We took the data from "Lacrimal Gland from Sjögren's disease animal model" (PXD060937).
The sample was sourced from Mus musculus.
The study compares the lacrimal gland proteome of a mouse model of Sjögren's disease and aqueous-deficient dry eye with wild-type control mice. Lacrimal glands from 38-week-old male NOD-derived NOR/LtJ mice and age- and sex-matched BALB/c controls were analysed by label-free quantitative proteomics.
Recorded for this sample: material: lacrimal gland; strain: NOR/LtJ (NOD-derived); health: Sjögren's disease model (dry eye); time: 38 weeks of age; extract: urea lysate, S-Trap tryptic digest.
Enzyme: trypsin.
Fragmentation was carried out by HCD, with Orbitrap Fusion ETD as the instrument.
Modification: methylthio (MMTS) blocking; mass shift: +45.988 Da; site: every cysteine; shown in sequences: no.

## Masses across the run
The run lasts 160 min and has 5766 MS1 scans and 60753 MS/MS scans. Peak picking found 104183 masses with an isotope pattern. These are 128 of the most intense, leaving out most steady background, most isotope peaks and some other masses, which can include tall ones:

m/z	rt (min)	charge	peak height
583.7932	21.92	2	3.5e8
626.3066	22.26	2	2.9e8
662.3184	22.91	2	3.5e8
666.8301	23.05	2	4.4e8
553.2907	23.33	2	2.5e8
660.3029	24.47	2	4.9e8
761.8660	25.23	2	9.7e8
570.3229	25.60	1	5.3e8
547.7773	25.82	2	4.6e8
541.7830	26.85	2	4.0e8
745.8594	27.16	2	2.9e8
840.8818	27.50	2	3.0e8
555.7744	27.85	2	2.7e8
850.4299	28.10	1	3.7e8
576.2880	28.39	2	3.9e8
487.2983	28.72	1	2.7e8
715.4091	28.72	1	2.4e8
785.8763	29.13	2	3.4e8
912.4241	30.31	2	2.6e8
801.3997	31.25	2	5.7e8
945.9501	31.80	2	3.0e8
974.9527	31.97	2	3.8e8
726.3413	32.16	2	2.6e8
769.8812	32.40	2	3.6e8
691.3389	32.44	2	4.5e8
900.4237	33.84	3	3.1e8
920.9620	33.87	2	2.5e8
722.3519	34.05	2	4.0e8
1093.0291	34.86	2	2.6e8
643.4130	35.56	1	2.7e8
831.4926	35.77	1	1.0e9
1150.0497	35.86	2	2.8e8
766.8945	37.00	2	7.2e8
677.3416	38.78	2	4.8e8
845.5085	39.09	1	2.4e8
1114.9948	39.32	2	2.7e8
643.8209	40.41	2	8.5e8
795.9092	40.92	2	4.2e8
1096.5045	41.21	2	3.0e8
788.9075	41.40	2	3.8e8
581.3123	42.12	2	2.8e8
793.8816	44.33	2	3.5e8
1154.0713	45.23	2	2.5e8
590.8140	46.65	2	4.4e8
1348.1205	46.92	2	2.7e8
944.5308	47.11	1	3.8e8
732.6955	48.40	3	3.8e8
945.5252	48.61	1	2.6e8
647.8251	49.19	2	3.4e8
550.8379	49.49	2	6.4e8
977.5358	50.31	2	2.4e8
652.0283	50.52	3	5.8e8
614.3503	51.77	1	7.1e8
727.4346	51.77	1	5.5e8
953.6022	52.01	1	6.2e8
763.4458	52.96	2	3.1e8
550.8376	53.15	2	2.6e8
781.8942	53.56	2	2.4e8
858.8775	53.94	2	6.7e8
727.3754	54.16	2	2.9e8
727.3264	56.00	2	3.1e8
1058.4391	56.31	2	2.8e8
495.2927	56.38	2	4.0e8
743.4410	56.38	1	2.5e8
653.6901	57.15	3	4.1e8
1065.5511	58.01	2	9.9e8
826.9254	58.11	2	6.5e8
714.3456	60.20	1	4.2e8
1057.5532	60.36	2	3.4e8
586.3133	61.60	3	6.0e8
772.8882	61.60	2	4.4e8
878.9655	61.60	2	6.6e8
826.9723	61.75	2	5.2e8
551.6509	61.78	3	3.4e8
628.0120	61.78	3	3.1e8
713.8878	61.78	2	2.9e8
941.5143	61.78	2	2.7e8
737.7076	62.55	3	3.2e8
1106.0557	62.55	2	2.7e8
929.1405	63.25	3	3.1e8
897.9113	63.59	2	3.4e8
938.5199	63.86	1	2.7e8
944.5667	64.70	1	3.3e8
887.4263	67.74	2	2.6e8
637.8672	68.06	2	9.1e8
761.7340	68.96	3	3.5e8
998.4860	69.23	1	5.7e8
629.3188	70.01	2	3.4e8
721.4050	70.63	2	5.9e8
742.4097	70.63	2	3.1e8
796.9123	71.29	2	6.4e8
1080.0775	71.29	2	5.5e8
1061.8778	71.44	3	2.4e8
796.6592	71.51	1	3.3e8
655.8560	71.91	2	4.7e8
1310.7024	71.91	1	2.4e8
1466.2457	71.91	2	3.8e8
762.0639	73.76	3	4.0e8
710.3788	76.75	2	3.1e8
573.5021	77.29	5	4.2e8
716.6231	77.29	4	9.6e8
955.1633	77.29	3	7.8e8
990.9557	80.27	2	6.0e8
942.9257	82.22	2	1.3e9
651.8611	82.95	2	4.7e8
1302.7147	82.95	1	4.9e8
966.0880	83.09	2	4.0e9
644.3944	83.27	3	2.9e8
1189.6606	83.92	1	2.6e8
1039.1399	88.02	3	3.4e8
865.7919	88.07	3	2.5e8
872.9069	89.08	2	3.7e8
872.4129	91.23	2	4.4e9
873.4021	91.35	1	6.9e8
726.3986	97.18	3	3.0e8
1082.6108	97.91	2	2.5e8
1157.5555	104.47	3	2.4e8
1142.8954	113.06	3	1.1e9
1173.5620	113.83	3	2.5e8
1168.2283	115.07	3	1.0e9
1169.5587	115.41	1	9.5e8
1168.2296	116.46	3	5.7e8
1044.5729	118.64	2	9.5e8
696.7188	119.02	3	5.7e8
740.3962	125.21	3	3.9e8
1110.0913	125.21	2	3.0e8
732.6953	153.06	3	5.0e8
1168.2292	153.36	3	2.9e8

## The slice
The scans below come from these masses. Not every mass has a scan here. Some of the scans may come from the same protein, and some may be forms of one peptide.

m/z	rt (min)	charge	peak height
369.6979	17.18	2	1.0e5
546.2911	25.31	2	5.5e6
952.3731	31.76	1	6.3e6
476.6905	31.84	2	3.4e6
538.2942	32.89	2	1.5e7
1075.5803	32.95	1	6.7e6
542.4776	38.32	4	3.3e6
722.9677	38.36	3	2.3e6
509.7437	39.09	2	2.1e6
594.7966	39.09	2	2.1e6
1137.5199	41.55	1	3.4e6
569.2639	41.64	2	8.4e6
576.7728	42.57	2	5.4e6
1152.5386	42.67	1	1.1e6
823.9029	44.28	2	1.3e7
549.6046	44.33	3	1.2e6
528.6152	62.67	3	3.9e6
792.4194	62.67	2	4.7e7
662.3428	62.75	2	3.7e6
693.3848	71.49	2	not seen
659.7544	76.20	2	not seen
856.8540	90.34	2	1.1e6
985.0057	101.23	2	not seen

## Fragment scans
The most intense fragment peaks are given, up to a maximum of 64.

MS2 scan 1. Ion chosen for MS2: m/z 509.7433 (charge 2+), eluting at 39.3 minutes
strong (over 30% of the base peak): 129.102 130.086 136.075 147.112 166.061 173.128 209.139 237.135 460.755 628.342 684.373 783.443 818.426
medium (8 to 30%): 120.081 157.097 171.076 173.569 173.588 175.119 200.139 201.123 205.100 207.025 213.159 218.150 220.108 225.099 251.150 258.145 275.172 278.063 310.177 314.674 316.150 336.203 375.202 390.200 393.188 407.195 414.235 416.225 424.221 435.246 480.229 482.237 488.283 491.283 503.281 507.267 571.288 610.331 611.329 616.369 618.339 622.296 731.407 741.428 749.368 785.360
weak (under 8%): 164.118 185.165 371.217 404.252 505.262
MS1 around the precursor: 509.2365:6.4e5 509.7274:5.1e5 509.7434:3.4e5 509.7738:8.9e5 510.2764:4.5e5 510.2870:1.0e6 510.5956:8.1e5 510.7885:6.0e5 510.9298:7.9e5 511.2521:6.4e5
Labelled peaks: 129.10: y1-H2O, 130.09: y1-NH3, 147.11: y1, 200.14: y2-H2O, 201.12: y2-NH3, 207.03: b2, 218.15: y2, 258.15: int. SVA, 278.06: b3, 314.67: y6(2+), 371.22: y7(2+), 404.25: y4, 435.25: y9(2+), 491.28: y5, 610.33: y6-H2O, 628.34: y6, 741.43: y7
Putative peptide: CGAIHSSVAK
Conf.: 99%
From: ATP synthase F(1) complex subunit gamma, mitochondrial (Atp5f1c, Q91VR2)

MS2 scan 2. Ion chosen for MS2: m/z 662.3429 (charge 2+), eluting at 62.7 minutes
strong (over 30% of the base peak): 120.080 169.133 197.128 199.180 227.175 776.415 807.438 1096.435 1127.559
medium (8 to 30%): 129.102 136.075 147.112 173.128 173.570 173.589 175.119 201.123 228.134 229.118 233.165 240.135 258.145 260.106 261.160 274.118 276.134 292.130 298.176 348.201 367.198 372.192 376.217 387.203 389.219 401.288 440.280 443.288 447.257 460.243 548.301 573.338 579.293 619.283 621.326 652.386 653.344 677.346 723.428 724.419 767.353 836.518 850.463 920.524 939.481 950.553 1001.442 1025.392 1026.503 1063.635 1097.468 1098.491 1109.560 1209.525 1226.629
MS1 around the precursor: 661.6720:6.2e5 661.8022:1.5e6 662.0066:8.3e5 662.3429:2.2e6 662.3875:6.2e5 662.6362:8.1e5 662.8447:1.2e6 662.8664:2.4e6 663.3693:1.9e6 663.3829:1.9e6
Labelled peaks: 129.10: y1-H2O, 136.08: Y immonium, 147.11: y1, 169.13: a2, 197.13: b2, 258.15: y2-NH3, 298.18: b3, 367.20: b4-H2O, 376.22: y3, 447.26: y4, 548.30: y5, 653.34: precursor-H2O(2+), 677.35: y6, 776.42: y7, 939.48: y8, 1026.50: y9, 1109.56: y10-H2O, 1127.56: y10, 1226.63: y11
Putative peptide: PVTSYVETATQK
Conf.: 99%
From: Prolactin-induced protein (Sval2, Q99N75)

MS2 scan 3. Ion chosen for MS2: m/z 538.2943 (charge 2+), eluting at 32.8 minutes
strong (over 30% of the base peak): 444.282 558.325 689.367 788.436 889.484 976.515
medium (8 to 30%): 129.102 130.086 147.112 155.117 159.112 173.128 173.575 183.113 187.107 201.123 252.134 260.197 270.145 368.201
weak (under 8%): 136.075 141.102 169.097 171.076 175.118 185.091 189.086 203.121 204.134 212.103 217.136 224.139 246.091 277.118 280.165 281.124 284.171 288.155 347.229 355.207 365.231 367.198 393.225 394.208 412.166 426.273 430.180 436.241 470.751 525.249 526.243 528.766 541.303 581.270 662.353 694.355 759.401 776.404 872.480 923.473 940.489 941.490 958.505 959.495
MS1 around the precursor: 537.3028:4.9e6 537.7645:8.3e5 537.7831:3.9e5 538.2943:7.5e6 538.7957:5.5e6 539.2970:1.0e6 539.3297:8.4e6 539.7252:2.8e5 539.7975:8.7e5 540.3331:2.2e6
Labelled peaks: 129.10: y1-H2O, 130.09: y1-NH3, 147.11: y1, 159.11: a2, 169.10: b2-H2O, 171.08: int. ST-H2O, 173.13: int. TV-CO, 183.11: int. TV-H2O, 185.09: int. PS, 187.11: b2, 189.09: int. ST, 201.12: int. TV, 212.10: int. NP, 246.09: int. MN, 260.20: y2, 270.15: b3-H2O, 288.16: b3, 347.23: y3, 426.27: y4-H2O, 436.24: y8-H2O(2+), 444.28: y4, 541.30: y5-NH3, 558.33: y5, 689.37: y6, 788.44: y7, 889.48: y8, 958.51: y9-H2O, 959.50: y9-NH3, 976.52: y9
Putative peptide: VSTVMNPSIK
Conf.: 99%
From: Prolactin-induced protein (Sval2, Q99N75)

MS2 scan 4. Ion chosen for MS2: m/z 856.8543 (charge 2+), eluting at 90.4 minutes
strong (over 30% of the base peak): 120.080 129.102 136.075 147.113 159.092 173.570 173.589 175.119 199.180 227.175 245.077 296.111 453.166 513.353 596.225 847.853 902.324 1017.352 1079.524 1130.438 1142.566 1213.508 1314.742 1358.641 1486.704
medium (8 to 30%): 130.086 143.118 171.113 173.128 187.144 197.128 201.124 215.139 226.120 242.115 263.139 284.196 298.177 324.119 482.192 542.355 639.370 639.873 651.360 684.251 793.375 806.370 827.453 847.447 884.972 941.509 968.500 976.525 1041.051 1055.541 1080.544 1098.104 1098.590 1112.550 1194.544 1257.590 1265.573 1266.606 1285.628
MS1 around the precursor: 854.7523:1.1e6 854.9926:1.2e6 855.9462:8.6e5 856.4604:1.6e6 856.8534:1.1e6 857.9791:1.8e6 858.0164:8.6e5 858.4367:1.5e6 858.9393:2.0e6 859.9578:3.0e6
Labelled peaks: 129.10: y1-H2O, 130.09: y1-NH3, 147.11: y1, 159.09: W immonium, 226.12: b2, 296.11: y2, 324.12: b3-NH3, 453.17: b4-NH3, 482.19: y3, 684.25: y5, 793.38: b7-H2O, 847.85: precursor-H2O(2+), 902.32: y7, 1017.35: y8, 1130.44: y9, 1213.51: b11-H2O
Putative peptide: QPDELLDSMSDWCK
Conf.: 99%
From: Oligoribonuclease, mitochondrial (Rexo2, Q9D8S4)

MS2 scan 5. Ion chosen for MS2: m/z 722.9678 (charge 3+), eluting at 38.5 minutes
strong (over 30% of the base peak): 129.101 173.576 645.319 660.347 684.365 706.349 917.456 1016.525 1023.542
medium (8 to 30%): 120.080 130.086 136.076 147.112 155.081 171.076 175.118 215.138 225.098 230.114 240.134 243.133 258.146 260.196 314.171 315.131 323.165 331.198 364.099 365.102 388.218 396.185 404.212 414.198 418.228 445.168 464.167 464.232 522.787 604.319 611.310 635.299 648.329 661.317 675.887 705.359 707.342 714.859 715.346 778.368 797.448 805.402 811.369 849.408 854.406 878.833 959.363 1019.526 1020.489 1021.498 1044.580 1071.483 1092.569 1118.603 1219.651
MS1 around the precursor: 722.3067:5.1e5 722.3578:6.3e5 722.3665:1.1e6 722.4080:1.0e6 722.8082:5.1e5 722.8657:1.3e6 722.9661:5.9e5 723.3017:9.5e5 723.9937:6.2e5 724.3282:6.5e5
Labelled peaks: 129.10: y1-H2O, 130.09: y1-NH3, 136.08: Y immonium, 147.11: y1, 215.14: a2, 243.13: b2, 314.17: b3, 331.20: y3, 418.23: y4, 959.36: y9, 1071.48: b10
Putative peptide: LEAVSHTSDMHCGYGDSPSK
Conf.: 90%
From: Adenylyl cyclase-associated protein 1 (Cap1, P40124)

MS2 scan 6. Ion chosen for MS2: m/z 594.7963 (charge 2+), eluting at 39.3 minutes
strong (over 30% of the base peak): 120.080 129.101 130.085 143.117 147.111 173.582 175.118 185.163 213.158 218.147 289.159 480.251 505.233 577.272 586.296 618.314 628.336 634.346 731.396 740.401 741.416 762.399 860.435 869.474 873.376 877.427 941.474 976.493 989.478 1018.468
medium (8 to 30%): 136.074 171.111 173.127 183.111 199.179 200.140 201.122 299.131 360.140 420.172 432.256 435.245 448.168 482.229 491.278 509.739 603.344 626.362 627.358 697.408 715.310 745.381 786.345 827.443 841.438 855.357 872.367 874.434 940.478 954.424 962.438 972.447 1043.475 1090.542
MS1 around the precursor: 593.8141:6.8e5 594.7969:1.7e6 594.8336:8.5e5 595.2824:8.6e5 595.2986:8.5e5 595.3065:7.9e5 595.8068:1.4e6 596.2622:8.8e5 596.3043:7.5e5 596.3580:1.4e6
Against scan 1, the neutral mass is about 170.11 Da heavier. The two peak together, so the shorter may have broken off the longer in the ion source. Recurring here: scan 1's y1, y2, y5, y6, y7 and y9(2+). Moved by the same mass: that scan's b3 to 448.17 (b5 here).
Labelled peaks: 129.10: y1-H2O, 130.09: y1-NH3, 143.12: a2, 147.11: y1, 171.11: b2, 200.14: y2-H2O, 201.12: y2-NH3, 218.15: y2, 420.17: a5, 435.25: y9(2+), 448.17: b5, 491.28: y5, 509.74: y10(2+), 628.34: y6, 741.42: y7, 869.47: y9, 872.37: b9, 1018.47: y10
Putative peptide: GLCGAIHSSVAK
Conf.: 99%
From: ATP synthase F(1) complex subunit gamma, mitochondrial (Atp5f1c, Q91VR2)

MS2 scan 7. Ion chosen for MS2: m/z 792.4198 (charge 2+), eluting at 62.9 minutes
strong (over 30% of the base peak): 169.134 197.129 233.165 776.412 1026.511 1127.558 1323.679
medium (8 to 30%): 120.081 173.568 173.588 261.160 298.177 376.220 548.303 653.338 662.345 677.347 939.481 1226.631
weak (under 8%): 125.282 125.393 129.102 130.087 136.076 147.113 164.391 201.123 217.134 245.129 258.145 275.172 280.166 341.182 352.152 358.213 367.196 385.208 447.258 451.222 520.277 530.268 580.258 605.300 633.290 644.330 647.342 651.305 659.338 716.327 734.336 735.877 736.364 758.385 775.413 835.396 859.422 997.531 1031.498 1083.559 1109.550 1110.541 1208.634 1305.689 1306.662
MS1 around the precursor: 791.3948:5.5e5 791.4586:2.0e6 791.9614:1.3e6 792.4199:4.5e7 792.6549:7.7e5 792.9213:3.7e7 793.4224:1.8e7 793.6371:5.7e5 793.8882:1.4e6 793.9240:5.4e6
Compared with scan 2, the neutral mass is about 260.15 Da heavier. The peaks in common include scan 2's y4, y5, y6, y7, y8, y9, y10 and y11.
Labelled peaks: 120.08: F immonium, 129.10: y1-H2O, 130.09: y1-NH3, 136.08: Y immonium, 147.11: y1, 169.13: int. PV-CO, 197.13: int. PV, 201.12: int. VT, 217.13: int. FP-CO, 233.17: a2, 245.13: int. FP, 258.15: y2-NH3, 261.16: b2, 275.17: y2, 280.17: int. PVT-H2O, 298.18: int. PVT, 352.15: int. TSY, 358.21: b3, 376.22: y3, 385.21: int. PVTS, 447.26: y4, 451.22: int. VTSY, 548.30: y5, 605.30: y11-NH3(2+), 647.34: int. PVTSYV, 653.34: y12-H2O(2+), 659.34: y6-H2O, 662.35: y12(2+), 677.35: y6, 735.88: y13(2+), 776.41: y7, 939.48: y8, 1026.51: y9, 1109.55: y10-H2O, 1110.54: y10-NH3, 1127.56: y10, 1226.63: y11, 1306.66: y12-NH3, 1323.68: y12
Putative peptide: IFPVTSYVETATQK
Conf.: 99%
From: Prolactin-induced protein (Sval2, Q99N75)

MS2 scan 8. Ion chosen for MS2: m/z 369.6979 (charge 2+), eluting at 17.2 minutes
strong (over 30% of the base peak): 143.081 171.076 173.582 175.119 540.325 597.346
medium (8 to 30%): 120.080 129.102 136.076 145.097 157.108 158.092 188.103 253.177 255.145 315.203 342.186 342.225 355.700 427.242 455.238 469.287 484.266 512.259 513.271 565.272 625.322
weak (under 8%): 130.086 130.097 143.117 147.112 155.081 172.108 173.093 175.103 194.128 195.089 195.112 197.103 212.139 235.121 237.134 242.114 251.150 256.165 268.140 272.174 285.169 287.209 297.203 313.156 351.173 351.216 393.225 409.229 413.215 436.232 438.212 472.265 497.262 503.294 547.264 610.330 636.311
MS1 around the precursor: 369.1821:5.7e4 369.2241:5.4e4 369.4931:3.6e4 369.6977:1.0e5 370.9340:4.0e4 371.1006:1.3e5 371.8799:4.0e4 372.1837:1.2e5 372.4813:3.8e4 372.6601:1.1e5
Labelled peaks: 157.11: y1-H2O, 158.09: y1-NH3, 175.12: y1, 255.15: y2-NH3, 272.17: y2, 513.27: y5, 610.33: y6
Putative peptide: QPPGSPR
Conf.: 90%
From: Uncharacterized protein (Gm10602, Q3UUQ4)

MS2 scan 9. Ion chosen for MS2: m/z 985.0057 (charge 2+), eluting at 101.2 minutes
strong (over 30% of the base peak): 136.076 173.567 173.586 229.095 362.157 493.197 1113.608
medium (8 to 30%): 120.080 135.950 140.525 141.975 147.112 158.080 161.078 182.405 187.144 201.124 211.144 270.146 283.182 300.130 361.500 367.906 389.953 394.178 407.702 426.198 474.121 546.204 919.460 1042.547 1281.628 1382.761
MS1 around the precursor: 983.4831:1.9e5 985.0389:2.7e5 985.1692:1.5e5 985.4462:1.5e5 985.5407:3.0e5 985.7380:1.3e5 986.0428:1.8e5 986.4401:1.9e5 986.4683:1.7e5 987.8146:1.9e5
Labelled peaks: 120.08: F immonium, 147.11: y1, 229.10: b2, 300.13: b3, 919.46: y18-NH3(2+), 1042.55: y9, 1113.61: y10, 1382.76: y13
Putative peptide: NNAASEGVLASFFNSLLSK
Conf.: 90%
From: Cytoplasmic dynein 1 light intermediate chain 2 (Dync1li2, Q6PDL0)

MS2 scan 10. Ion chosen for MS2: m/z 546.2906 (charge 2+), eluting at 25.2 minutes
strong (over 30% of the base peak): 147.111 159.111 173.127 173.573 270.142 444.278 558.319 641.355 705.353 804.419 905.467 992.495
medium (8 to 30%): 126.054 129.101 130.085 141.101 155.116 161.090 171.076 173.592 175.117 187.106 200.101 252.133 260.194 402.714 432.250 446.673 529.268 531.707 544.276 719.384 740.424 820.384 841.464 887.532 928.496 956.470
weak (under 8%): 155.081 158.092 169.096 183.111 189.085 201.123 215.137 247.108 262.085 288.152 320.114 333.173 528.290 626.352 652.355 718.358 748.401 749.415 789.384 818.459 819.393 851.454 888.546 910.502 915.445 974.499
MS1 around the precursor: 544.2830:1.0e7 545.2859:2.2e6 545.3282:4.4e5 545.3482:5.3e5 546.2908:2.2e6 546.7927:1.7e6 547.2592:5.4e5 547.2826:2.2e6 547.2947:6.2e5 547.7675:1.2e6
Relative to scan 3, the neutral mass is about 15.99 Da heavier. The peaks in common include that scan's b2, b3, y1, y2, y4 and y5. Shifted by that mass: scan 3's y6 to 705.35, y7 to 804.42, y8 to 905.47, y9 to 992.50.
Labelled peaks: 129.10: y1-H2O, 130.09: y1-NH3, 147.11: y1, 159.11: a2, 161.09: int. ST-CO, 169.10: b2-H2O, 171.08: int. ST-H2O, 173.13: int. TV-CO, 183.11: int. TV-H2O, 187.11: b2, 189.09: int. ST, 201.12: int. TV, 247.11: int. VM(ox), 260.19: y2, 262.09: int. M(ox)N, 270.14: b3-H2O, 288.15: b3, 402.71: y7(2+), 444.28: y4, 558.32: y5, 641.36: y6-CH4SO, 705.35: y6, 740.42: y7-CH4SO, 804.42: y7, 841.46: y8-CH4SO, 905.47: y8, 928.50: y9-CH4SO, 992.50: y9
Putative peptide: VSTVM(ox)NPSIK
Conf.: 99%
From: Prolactin-induced protein (Sval2, Q99N75)

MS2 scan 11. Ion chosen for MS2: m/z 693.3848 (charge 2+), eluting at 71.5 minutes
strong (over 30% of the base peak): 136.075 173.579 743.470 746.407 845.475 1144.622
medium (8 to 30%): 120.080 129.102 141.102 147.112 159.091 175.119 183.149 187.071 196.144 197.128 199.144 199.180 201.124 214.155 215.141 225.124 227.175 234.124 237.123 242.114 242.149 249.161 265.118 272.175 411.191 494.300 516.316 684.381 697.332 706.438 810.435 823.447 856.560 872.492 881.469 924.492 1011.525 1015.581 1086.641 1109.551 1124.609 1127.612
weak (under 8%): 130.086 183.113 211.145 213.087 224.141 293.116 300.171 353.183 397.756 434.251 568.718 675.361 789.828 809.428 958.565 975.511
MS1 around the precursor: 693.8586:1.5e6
Labelled peaks: 175.12: y1, 214.16: a2, 224.14: b2-H2O, 225.12: b2-NH3, 242.15: b2, 353.18: b3-H2O, 411.19: b4-NH3, 516.32: y4, 684.38: precursor-H2O(2+), 746.41: y6, 845.48: y7, 958.57: y8, 1015.58: y9, 1127.61: y10-NH3, 1144.62: y10
Putative peptide: QIEGLVTEVLER
Conf.: 99%
From: Protein OS-9 (Os9, Q8K2C7)
Probable co-eluting peptide: NFLSTPQFLYR [z=2] - 823.45: y6, 924.49: y7, 1011.53: y8, 1124.61: y9

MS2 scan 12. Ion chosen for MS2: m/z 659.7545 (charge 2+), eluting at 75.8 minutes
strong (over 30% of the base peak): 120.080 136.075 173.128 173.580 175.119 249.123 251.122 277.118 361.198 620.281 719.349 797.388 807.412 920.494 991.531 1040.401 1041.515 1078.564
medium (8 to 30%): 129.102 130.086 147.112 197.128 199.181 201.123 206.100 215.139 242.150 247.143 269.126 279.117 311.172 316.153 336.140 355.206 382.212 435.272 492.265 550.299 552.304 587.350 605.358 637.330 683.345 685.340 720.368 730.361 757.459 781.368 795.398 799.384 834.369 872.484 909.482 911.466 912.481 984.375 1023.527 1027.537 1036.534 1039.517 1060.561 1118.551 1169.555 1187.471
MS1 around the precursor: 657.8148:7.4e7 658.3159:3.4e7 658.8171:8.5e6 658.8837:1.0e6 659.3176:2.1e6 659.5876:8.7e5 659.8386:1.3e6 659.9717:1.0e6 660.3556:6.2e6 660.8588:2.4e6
Labelled peaks: 120.08: F immonium, 175.12: y1, 251.12: a2, 279.12: b2, 336.14: b3, 361.20: y2, 620.28: y5, 719.35: y6, 834.37: y7, 1040.40: y9, 1187.47: y10
Putative peptide: MFGCDVGSDWR
Conf.: 99%
From: H-2 class I histocompatibility antigen, K-D alpha chain (H2-K1, P01902)

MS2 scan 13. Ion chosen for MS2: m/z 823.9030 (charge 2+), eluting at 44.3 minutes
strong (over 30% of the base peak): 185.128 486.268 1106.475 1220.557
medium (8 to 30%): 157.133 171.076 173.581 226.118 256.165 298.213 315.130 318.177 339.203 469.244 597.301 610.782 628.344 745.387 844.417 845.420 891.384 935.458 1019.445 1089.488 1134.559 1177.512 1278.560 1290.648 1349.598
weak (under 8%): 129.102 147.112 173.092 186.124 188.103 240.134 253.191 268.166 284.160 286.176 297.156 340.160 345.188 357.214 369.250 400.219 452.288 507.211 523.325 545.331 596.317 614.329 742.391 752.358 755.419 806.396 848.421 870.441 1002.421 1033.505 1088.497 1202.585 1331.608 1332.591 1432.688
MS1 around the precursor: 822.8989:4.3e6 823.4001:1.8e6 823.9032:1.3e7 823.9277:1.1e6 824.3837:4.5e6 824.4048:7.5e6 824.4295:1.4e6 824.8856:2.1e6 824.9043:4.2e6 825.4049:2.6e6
Labelled peaks: 129.10: y1-H2O, 147.11: y1, 157.13: a2, 173.09: int. AT, 185.13: b2, 226.12: int. QP, 268.17: int. LAT-H2O, 286.18: int. LAT, 297.16: int. QPA, 298.21: b3, 318.18: y3, 340.16: int. PAGN, 357.21: int. LATA, 369.25: b4, 452.29: b5-H2O, 469.24: y5-NH3, 486.27: y5, 523.33: b6-H2O, 597.30: y6-NH3, 614.33: y6, 742.39: y7, 891.38: y8, 1002.42: y9-NH3, 1019.45: y9, 1106.48: y10, 1177.51: y11, 1278.56: y12, 1349.60: y13
Putative peptide: ALLATASQCQQPAGNK
Conf.: 99%
From: Adenylyl cyclase-associated protein 1 (Cap1, P40124)

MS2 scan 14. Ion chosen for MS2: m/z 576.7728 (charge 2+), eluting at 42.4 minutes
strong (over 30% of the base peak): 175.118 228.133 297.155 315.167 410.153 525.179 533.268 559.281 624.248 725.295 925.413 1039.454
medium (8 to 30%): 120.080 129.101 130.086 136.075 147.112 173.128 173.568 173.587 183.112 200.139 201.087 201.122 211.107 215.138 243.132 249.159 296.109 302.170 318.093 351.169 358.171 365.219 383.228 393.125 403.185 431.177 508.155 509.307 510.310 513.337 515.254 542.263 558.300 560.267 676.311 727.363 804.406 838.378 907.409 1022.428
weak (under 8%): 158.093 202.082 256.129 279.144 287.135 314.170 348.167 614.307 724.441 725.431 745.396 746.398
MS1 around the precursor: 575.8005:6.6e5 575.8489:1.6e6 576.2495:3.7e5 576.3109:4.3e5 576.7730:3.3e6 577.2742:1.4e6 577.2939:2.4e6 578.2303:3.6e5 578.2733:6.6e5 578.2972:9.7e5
Labelled peaks: 129.10: y1-H2O, 130.09: y1-NH3, 147.11: y1, 173.13: int. SI-CO, 183.11: int. SI-H2O, 200.14: a2, 201.12: int. SI, 202.08: int. NS, 211.11: b2-NH3, 215.14: int. IT, 228.13: b2, 296.11: y2, 297.16: b3-H2O, 302.17: int. SIT, 315.17: b3, 393.13: y3-NH3, 410.15: y3, 508.16: y4-NH3, 525.18: y4, 624.25: y5, 725.30: y6, 838.38: y7, 907.41: y8-H2O, 925.41: y8, 1022.43: y9-NH3, 1039.45: y9
Putative peptide: INSITVDNCK
Conf.: 99%
From: Adenylyl cyclase-associated protein 1 (Cap1, P40124)

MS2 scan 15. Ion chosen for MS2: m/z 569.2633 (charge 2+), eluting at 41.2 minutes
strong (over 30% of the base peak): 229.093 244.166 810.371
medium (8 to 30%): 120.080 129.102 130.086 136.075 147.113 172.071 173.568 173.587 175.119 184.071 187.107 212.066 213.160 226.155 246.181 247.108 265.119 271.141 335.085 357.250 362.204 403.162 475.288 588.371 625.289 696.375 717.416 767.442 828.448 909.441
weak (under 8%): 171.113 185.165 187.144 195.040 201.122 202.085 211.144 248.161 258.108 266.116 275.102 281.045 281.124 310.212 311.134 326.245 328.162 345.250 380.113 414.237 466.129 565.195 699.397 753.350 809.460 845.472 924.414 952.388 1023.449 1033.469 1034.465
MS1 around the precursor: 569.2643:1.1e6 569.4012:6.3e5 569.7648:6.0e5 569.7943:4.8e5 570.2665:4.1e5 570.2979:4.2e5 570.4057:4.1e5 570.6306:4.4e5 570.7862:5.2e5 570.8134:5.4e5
Labelled peaks: 129.10: y1-H2O, 130.09: y1-NH3, 147.11: y1, 212.07: b2-NH3, 229.09: b2, 246.18: y2, 271.14: int. NVG, 311.13: b3-NH3, 328.16: b3, 335.09: int. GQC, 345.25: y3, 380.11: int. CMV, 625.29: y5, 753.35: y6, 810.37: y7, 909.44: y8
Putative peptide: NNVGQCMVVK
Conf.: 99%
From: Prolactin-induced protein (Sval2, Q99N75)

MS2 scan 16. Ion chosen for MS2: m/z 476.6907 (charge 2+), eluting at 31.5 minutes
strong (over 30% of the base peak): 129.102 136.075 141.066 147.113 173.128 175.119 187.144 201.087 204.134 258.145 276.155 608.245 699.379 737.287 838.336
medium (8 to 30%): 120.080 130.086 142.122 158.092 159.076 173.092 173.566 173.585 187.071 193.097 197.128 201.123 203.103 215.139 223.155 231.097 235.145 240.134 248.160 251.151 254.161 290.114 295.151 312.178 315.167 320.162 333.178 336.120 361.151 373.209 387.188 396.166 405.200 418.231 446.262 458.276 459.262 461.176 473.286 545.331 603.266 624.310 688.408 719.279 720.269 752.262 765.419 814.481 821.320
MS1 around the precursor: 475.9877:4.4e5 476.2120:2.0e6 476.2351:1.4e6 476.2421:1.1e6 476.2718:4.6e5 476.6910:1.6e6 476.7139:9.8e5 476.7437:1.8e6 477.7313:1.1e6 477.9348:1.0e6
Labelled peaks: 129.10: y1-H2O, 130.09: y1-NH3, 147.11: y1, 173.13: a2, 201.12: b2, 258.15: y2-H2O, 276.16: y2, 603.27: y5, 752.26: y6
Putative peptide: SICPDDEK
Conf.: 95%
From: Prolactin-induced protein (Sval2, Q99N75)
Probable co-eluting peptide: ITEFCHR [z=2] - 175.12: y1, 215.14: b2, 312.18: y2, 461.18: y3, 608.25: y4, 737.29: y5, 838.34: y6

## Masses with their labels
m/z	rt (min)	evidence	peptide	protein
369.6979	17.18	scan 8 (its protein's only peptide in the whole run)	QPPGSPR	Uncharacterized protein (Q3UUQ4) (rests on one peptide)
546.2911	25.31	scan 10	VSTVM(ox)NPSIK	Sval2
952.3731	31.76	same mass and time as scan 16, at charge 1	SICPDDEK	Sval2
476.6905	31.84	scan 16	SICPDDEK	Sval2
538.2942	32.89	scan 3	VSTVMNPSIK	Sval2
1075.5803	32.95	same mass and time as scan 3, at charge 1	VSTVMNPSIK	Sval2
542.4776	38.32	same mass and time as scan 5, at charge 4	LEAVSHTSDMHCGYGDSPSK	Cap1
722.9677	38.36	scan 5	LEAVSHTSDMHCGYGDSPSK	Cap1
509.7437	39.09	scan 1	CGAIHSSVAK	Atp5f1c
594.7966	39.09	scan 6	GLCGAIHSSVAK	Atp5f1c
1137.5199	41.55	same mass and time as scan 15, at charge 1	NNVGQCMVVK	Sval2
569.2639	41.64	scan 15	NNVGQCMVVK	Sval2
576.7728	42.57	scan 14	INSITVDNCK	Cap1
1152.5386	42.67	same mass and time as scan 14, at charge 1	INSITVDNCK	Cap1
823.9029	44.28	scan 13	ALLATASQCQQPAGNK	Cap1
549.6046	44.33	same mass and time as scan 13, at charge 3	ALLATASQCQQPAGNK	Cap1
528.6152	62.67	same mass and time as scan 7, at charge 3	IFPVTSYVETATQK	Sval2
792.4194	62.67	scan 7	IFPVTSYVETATQK	Sval2
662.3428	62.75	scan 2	PVTSYVETATQK	Sval2
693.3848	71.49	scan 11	QIEGLVTEVLER	Os9
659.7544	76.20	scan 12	MFGCDVGSDWR	H2-K1
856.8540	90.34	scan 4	QPDELLDSMSDWCK	Rexo2
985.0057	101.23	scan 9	NNAASEGVLASFFNSLLSK	Dync1li2

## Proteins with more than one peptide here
- Scans 1 and 6: 2 peptides of ATP synthase F(1) complex subunit gamma, mitochondrial (Atp5f1c, Q91VR2). These scans cover residues 101-112 of its 298 residues.
- Scans 2, 3, 7, 10, 15 and 16: 5 peptides of Prolactin-induced protein (Sval2, Q99N75). These scans cover residues 59-78 and 119-140 of its 144 residues.
- Scans 5, 13 and 14: 3 peptides of Adenylyl cyclase-associated protein 1 (Cap1, P40124). These scans cover residues 18-37, 84-99 and 366-375 of its 474 residues.